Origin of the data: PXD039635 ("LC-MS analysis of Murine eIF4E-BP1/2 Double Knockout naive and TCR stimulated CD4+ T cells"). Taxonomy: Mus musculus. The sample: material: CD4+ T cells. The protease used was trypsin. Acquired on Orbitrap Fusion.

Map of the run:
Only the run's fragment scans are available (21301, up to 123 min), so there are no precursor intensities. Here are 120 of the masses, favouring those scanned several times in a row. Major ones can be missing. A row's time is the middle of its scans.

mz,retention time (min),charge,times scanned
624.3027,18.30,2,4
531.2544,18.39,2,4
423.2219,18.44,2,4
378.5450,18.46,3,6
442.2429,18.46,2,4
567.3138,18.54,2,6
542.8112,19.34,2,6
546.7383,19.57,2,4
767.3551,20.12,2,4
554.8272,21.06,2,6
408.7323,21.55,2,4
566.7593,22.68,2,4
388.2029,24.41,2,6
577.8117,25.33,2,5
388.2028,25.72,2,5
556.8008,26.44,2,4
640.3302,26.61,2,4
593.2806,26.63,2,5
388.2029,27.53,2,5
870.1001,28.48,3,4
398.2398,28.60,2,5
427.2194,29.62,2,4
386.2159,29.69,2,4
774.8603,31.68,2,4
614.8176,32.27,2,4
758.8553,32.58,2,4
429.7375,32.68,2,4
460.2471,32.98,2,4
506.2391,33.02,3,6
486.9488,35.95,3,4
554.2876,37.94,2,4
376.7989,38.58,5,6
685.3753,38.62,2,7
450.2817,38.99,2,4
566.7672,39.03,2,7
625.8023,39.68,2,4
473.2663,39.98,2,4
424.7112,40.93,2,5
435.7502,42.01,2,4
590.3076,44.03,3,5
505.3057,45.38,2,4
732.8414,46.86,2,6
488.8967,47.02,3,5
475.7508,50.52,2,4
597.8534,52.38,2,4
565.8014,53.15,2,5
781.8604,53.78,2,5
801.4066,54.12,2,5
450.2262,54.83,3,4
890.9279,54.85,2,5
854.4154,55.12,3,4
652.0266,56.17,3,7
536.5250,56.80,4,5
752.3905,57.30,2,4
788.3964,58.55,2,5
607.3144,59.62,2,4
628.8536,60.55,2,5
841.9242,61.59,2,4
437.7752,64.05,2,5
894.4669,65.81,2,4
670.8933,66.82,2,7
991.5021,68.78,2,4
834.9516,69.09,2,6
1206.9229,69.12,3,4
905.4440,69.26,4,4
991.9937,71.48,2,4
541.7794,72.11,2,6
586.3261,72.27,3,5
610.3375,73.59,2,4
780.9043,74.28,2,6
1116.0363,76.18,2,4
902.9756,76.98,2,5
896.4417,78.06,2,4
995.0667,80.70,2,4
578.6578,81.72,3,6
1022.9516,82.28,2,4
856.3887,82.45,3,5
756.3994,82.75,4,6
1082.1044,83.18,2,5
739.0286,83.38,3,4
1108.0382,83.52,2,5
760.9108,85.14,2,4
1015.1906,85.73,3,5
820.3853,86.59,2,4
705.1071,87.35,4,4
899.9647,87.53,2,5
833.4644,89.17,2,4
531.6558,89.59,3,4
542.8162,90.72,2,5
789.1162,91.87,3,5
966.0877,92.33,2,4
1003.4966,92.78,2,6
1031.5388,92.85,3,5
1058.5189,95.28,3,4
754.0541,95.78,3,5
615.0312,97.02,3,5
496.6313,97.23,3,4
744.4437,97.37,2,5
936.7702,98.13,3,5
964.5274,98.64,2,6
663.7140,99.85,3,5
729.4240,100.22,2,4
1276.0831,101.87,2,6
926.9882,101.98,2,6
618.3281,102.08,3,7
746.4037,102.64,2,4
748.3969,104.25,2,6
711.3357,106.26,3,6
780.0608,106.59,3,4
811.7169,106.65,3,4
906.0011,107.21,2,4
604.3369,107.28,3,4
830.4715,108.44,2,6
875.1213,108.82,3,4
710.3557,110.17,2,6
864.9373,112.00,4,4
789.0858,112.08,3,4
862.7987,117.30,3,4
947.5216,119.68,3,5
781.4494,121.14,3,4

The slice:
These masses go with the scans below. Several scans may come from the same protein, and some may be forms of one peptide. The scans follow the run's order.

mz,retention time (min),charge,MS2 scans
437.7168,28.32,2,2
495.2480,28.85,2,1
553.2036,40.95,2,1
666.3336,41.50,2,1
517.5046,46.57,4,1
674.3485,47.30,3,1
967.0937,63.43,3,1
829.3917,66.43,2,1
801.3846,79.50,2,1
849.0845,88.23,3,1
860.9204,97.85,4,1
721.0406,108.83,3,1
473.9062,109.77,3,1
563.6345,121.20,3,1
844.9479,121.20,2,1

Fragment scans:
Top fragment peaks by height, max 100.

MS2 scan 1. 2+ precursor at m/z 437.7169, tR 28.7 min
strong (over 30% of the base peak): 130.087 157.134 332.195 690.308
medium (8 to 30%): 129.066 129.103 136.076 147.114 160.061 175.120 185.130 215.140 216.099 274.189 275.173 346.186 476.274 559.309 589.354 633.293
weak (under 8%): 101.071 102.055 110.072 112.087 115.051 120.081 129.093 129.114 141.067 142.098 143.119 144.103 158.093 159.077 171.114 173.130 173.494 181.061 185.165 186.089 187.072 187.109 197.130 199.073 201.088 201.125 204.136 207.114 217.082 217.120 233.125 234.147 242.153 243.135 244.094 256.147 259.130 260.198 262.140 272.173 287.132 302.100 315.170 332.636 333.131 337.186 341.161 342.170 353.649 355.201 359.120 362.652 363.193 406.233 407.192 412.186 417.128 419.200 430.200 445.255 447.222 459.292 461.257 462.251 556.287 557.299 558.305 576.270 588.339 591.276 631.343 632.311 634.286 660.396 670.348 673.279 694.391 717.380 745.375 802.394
Fragment annotation:
147.11  y1
275.17  y2
633.29  y5
242.15  b2
129.10  y1-H2O
130.09  y1-NH3
101.07  a1
Peptide: QIDDQQK
Est. probability: 25%
Runners-up: none in contention

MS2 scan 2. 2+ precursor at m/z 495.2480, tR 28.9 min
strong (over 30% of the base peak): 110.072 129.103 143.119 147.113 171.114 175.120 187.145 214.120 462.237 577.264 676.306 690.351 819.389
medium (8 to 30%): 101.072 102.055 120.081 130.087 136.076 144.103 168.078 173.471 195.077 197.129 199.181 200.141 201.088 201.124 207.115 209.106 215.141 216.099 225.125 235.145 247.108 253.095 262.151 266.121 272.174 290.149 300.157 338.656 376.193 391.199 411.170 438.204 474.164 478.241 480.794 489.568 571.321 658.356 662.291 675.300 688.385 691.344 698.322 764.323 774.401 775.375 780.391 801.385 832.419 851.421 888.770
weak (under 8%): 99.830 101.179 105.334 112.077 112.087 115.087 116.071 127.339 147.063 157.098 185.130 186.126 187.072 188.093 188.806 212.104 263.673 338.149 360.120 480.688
Fragment annotation:
175.12  y1
262.15  y2
391.20  y3
462.24  y4
577.26  y5
690.35  y6
819.39  y7
171.11  b2
300.16  b3
801.39  y7-H2O
143.12  a2
102.06  Imm-E
112.09  Imm-R-NH3
Peptide: AVELDAESR
Est. probability: 99%
Runners-up: none in contention

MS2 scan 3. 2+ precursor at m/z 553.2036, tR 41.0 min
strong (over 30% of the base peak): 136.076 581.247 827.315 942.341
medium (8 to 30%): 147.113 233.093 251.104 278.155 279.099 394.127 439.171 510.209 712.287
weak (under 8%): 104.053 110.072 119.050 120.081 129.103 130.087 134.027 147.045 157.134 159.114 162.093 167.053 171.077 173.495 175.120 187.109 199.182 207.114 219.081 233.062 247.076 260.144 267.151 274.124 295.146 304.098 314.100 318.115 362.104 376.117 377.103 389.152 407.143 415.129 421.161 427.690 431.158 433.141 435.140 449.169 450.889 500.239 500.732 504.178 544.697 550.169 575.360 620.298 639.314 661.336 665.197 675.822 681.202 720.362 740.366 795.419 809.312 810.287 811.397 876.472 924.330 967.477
Fragment annotation:
147.11  y1
278.16  y2
439.17  y3
510.21  y4
581.25  y5
712.29  y6
827.32  y7
942.34  y8
279.10  b2
394.13  b3
129.10  y1-H2O
130.09  y1-NH3
260.14  y2-H2O
421.16  y3-H2O
810.29  y7-NH3
924.33  y8-H2O
376.12  b3-H2O
251.10  a2
544.70  precursor-NH3++
219.08  int. DM-CO
233.06  int. AC[+58.0055]
247.08  int. DM
274.12  int. MAA
304.10  int. AAC[+58.0055]
318.12  int. DMA
362.10  int. DDM
389.15  int. DMAA
433.14  int. DDMA
435.14  int. MAAC[+58.0055]
104.05  Imm-M
136.08  Imm-Y
Peptide: YDDMAAC[+58.0055]MK
Est. probability: 99%
Runners-up: none in contention

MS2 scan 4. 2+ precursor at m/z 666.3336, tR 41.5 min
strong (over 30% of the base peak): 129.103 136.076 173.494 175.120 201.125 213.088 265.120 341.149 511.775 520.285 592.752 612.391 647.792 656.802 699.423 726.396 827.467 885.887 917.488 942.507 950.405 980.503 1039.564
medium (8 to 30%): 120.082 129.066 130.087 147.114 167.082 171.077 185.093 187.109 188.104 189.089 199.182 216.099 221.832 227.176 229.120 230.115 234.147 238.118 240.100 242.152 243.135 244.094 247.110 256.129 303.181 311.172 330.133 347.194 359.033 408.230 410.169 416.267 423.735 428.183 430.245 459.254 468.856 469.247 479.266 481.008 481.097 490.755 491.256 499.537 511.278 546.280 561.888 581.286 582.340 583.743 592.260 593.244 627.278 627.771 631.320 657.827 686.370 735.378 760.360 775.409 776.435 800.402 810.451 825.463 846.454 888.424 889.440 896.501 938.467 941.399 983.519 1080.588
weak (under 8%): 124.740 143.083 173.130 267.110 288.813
Fragment annotation:
175.12  y1
303.18  y2
416.27  y3
612.39  y5
699.42  y6
942.51  y8
1039.56  y9
520.29  y9++
810.45  y7-NH3
511.28  y9-H2O++
511.78  y9-NH3++
265.12  a2
657.83  precursor-NH3++
341.15  int. PDQ
428.18  int. PDQS
136.08  Imm-Y
Peptide: EYPDQSPVLQR
Est. probability: 99%
Runners-up: none in contention

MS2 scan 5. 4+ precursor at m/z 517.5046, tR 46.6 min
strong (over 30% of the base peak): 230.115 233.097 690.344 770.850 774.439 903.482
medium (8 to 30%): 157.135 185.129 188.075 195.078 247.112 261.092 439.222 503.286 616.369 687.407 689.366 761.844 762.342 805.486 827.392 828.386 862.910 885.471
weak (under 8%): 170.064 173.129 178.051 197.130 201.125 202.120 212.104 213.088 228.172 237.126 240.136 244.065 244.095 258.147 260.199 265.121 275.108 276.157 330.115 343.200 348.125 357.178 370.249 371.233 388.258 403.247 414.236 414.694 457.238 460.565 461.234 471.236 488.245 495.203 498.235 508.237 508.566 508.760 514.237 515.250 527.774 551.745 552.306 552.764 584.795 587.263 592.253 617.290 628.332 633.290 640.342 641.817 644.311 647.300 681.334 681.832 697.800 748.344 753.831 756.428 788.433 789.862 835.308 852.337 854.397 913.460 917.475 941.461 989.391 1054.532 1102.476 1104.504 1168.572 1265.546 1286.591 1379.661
Fragment annotation:
276.16  y2
439.22  y3
552.31  y4
689.37  y5
788.43  y6
917.48  y7
1054.53  y8
527.77  y8++
1168.57  y9
584.80  y9++
641.82  y10++
690.34  y11++
460.57  y11+++
770.85  y12++
514.24  y12+++
827.39  y13++
862.91  y14++
230.12  b2
343.20  b3
414.24  b4
258.15  y2-H2O
681.33  y11-H2O++
681.83  y11-NH3++
761.84  y12-H2O++
762.34  y12-NH3++
854.40  y14-NH3++
212.10  b2-H2O
213.09  b2-NH3
202.12  a2
592.25  int. PNNHE
Peptide: TQIAIC[+58.0055]PNNHEVHIYEK
Est. probability: 99%
Runners-up: none in contention

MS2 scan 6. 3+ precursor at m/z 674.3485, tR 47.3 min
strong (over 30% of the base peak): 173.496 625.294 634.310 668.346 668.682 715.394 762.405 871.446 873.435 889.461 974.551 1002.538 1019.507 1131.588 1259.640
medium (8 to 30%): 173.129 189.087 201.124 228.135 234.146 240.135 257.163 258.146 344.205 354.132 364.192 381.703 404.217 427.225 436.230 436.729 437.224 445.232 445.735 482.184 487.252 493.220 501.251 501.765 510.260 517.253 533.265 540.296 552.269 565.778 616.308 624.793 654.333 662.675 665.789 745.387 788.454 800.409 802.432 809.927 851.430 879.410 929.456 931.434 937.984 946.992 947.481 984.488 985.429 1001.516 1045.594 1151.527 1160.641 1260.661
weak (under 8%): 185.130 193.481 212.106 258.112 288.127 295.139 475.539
Fragment annotation:
404.22  y4
533.27  y5
634.31  y6
762.41  y7
381.70  y7++
445.74  y8++
1019.51  y9
510.26  y9++
517.25  b4
715.39  b6
802.43  b7
889.46  b8
445.23  b8++
1002.54  b9
501.77  b9++
1131.59  b10
1259.64  b11
873.44  b16++
937.98  b17++
258.15  y2-H2O
616.31  y6-H2O
745.39  y7-NH3
436.73  y8-H2O++
437.22  y8-NH3++
1001.52  y9-H2O
501.25  y9-H2O++
871.45  b8-H2O
436.23  b8-H2O++
800.41  b14-H2O++
929.46  b17-NH3++
974.55  a9
668.35  precursor-H2O+++
668.68  precursor-NH3+++
173.13  int. SI-CO
201.12  int. SI
257.16  int. QK
258.11  int. EQ
487.25  int. EQKT
Peptide: SSWRVVSSIEQKTEGAEK
Est. probability: 99%
Runners-up: none in contention

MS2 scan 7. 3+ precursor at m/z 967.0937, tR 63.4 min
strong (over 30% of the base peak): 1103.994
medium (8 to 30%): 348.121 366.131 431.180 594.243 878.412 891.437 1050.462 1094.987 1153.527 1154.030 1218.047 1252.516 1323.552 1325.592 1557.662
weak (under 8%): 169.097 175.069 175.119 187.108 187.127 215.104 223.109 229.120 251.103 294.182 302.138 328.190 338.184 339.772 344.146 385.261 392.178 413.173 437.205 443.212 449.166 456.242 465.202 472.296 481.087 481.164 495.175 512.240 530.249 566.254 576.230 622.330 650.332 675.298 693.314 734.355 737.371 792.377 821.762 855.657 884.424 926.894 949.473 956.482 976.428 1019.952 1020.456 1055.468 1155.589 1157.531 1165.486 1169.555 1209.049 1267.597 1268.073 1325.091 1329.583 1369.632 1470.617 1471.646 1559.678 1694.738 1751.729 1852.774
Fragment annotation:
175.12  y1
385.26  y3
472.30  y4
734.36  y6
878.41  y8
1050.46  y10
1165.49  y11
1252.52  y12
1323.55  y13
1470.62  y14
1557.66  y15
1694.74  y16
1751.73  y17
1852.77  y18
926.89  y18++
976.43  y19++
1019.95  y20++
1055.47  y21++
1103.99  y22++
1153.53  y23++
1218.05  y24++
1267.60  y25++
1325.09  y26++
251.10  b2
366.13  b3
465.20  b4
594.24  b5
693.31  b6
1094.99  y22-H2O++
1209.05  y24-H2O++
348.12  b3-H2O
576.23  b5-H2O
675.30  b6-H2O
223.11  a2
437.21  a4
169.10  int. PA
187.11  int. SV
215.10  int. DV
229.12  int. VE
302.14  int. SDV
328.19  int. VEV
344.15  int. DVE
431.18  int. SDVE
1020.46  y20++ 13C
1154.03  y23++ 13C
1325.59  y26++ 13C
Peptide: YSDVEVPASVTGHSFASDGDSGTC[+58.0055]SPLR
Est. probability: 99%
Runners-up: none in contention

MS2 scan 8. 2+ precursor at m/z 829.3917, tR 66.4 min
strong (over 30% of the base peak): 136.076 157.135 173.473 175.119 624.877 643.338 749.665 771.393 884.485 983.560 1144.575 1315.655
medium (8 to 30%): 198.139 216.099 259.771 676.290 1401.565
Fragment annotation:
175.12  y1
643.34  y5
771.39  y7
884.49  y8
983.56  y9
1144.58  y10
1315.66  y12
216.10  a3
Peptide: AGDVGNC[+58.0055]VLGAPQWGR
Est. probability: 90%
Runners-up: none in contention

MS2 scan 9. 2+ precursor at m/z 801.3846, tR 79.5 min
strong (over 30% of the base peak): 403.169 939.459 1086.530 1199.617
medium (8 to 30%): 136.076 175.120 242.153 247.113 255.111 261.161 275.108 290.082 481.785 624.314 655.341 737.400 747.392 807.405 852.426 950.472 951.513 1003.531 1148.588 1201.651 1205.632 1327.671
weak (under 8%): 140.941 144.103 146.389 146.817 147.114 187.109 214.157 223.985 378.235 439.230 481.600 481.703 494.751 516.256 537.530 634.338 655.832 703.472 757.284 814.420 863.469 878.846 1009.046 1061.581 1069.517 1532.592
Fragment annotation:
175.12  y1
439.23  y3
624.31  y5
737.40  y6
852.43  y7
939.46  y8
1086.53  y9
1199.62  y10
1327.67  y11
275.11  b2
403.17  b3
516.26  b4
655.34  y11-H2O++
655.83  y11-NH3++
247.11  a2
214.16  int. QI-CO
242.15  int. QI
261.16  int. IF
290.08  int. C[+58.0055]Q
136.08  Imm-Y
Peptide: LC[+58.0055]QIFSDLNATYR
Est. probability: 99%
Runners-up: none in contention

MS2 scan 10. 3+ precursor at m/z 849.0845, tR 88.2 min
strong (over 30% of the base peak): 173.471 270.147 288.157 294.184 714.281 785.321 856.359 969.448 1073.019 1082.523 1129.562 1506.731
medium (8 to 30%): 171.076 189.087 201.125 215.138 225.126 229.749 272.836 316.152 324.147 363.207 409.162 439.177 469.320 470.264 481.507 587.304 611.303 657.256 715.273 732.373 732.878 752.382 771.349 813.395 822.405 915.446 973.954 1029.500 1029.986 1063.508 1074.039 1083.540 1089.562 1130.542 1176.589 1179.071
Fragment annotation:
294.18  y2
657.26  y5
714.28  y6
785.32  y7
856.36  y8
969.45  y9
1082.52  y10
1506.73  y14
822.41  y15++
915.45  y16++
1029.50  y18++
1073.02  y19++
1129.56  y20++
1179.07  y21++
189.09  b2
288.16  b3
732.37  b13++
813.40  y15-H2O++
171.08  b2-H2O
270.15  b3-H2O
470.26  b5-H2O
201.13  int. TV
316.15  int. SLD
324.15  int. WH
439.18  int. DWH
732.88  b13++ 13C
Peptide: STVLSLDWHPNNVLLAAGSC[+58.0055]DFK
Est. probability: 99%
Runners-up: none in contention

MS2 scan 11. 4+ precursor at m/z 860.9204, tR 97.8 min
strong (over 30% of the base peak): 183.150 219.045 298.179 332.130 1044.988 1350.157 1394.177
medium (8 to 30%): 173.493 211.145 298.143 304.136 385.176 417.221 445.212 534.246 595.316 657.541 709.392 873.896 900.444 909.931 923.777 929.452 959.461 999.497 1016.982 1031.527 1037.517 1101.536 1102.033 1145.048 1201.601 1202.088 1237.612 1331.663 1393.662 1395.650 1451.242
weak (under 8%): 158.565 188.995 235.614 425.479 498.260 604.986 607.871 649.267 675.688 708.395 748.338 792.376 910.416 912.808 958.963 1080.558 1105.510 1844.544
Fragment annotation:
534.25  y4
649.27  y5
748.34  y6
1031.53  y9
1331.66  y11
792.38  y13++
873.90  y14++
958.96  y16++
1044.99  y18++
1101.54  y19++
1145.05  y20++
1201.60  y21++
1350.16  y24++
900.44  y24+++
1393.66  y25++
929.45  y25+++
999.50  y27+++
219.05  b2
332.13  b3
445.21  b4
304.14  a3
417.22  a4
183.15  int. LP-CO
211.15  int. LP
298.14  int. PEA
298.18  int. PIS
385.18  int. SPEA
498.26  int. PEALS
595.32  int. PISPEA
959.46  y16++ 13C
1102.03  y19++ 13C
Peptide: C[+58.0055]GLLPISPEALSLGDVAYHDYHGILVDEEEK
Est. probability: 99%
Runners-up: none in contention

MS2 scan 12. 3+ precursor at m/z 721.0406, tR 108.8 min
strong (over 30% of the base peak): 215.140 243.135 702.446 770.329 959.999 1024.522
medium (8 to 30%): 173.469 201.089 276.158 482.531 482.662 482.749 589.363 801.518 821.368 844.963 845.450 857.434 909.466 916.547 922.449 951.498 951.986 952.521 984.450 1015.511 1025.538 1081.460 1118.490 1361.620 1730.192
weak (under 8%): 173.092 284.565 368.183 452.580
Fragment annotation:
276.16  y2
589.36  y5
702.45  y6
801.52  y7
916.55  y8
844.96  y14++
909.47  y15++
960.00  y16++
1024.52  y17++
243.14  b2
857.43  b7
951.50  y16-NH3++
1015.51  y17-H2O++
952.52  b8-H2O
215.14  a2
Peptide: IETELRDIC[+58.0055]NDVLSLLEK
Est. probability: 99%
Runners-up: none in contention

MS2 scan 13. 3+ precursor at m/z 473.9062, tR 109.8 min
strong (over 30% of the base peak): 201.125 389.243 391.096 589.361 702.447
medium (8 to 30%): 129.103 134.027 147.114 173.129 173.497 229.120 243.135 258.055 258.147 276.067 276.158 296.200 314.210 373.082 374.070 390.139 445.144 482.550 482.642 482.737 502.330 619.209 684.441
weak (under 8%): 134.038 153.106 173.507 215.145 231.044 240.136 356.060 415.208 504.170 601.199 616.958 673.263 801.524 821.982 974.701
Against scan 12, this peptide measures about 741.40 Da lighter. Recurring here: scan 12's y2, y5, y6 and y7.
Fragment annotation:
147.11  y1
276.16  y2
389.24  y3
502.33  y4
589.36  y5
702.45  y6
801.52  y7
229.12  b2
390.14  b3
619.21  b5
129.10  y1-H2O
258.15  y2-H2O
684.44  y6-H2O
601.20  b5-H2O
201.13  a2
243.14  int. LE
276.07  int. C[+58.0055]N
296.20  int. LSL-H2O
314.21  int. LSL
391.10  int. C[+58.0055]ND
Peptide: DIC[+58.0055]NDVLSLLEK
Est. probability: 99%
Runners-up: none in contention

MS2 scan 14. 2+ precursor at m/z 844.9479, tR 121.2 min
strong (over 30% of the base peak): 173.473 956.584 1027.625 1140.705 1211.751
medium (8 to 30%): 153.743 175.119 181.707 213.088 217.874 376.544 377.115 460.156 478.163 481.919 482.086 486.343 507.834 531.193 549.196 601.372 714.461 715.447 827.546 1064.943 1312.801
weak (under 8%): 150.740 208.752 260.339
Fragment annotation:
175.12  y1
486.34  y4
601.37  y5
714.46  y6
827.55  y7
956.58  y8
1027.63  y9
1140.71  y10
1211.75  y11
1312.80  y12
377.12  b3
478.16  b4
549.20  b5
460.16  b4-H2O
531.19  b5-H2O
Peptide: SC[+58.0055]QTALAEILDVLVR
Est. probability: 99%
Runners-up: none in contention

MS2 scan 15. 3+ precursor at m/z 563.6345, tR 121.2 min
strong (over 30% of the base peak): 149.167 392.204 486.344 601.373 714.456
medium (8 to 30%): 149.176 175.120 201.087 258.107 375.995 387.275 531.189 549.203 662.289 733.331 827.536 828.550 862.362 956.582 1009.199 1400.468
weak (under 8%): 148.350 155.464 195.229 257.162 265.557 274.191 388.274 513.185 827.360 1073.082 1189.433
The same neutral mass as scan 14, at another charge and at about the same time. Shared peaks include scan 14's b5, y1, y4, y5, y6, y7 and y8.
Fragment annotation:
175.12  y1
274.19  y2
387.28  y3
486.34  y4
601.37  y5
714.46  y6
827.54  y7
956.58  y8
549.20  b5
662.29  b6
733.33  b7
862.36  b8
257.16  y2-NH3
531.19  b5-H2O
201.09  int. AE
Peptide: SC[+58.0055]QTALAEILDVLVR
Est. probability: 99%
Runners-up: none in contention

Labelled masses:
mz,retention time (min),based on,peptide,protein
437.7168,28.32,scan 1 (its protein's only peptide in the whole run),QIDDQQK (only a guess),"Tlk1, if the peptide is right (rests on one peptide)"
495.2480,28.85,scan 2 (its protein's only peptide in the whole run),AVELDAESR,Mitd1 (rests on one peptide)
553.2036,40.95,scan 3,YDDMAAC[+58.0055]MK,Ywhaz
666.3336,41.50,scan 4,EYPDQSPVLQR,Ripk1
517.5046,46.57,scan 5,TQIAIC[+58.0055]PNNHEVHIYEK,Arpc1b
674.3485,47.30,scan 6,SSWRVVSSIEQKTEGAEK,Ywhaz
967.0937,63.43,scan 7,YSDVEVPASVTGHSFASDGDSGTC[+58.0055]SPLR,Add1
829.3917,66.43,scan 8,AGDVGNC[+58.0055]VLGAPQWGR,Rftn1
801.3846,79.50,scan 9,LC[+58.0055]QIFSDLNATYR,U2surp
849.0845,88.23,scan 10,STVLSLDWHPNNVLLAAGSC[+58.0055]DFK,Arpc1b (or a close relative)
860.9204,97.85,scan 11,C[+58.0055]GLLPISPEALSLGDVAYHDYHGILVDEEEK,Add1
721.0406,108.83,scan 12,IETELRDIC[+58.0055]NDVLSLLEK,Ywhaz
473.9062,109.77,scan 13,DIC[+58.0055]NDVLSLLEK,Ywhaz
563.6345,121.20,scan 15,SC[+58.0055]QTALAEILDVLVR,Iars2
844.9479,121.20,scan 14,SC[+58.0055]QTALAEILDVLVR,Iars2

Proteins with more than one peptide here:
- Scans 3, 6, 12 and 13: 4 peptides of 14-3-3 protein zeta/delta (Ywhaz, P63101). These scans cover residues 19-27, 57-74 and 86-103 of its 245 residues.
- Scans 5 and 10: 2 peptides of Actin-related protein 2/3 complex subunit 1B (Arpc1b, Q9WV32). These scans cover residues 21-37 and 143-165 of its 372 residues. 1 of the peptides could also come from a close relative.
- Scans 7 and 11: 2 peptides of Alpha-adducin (Add1, Q9QYC0). These scans cover residues 253-283 and 407-434 of its 735 residues.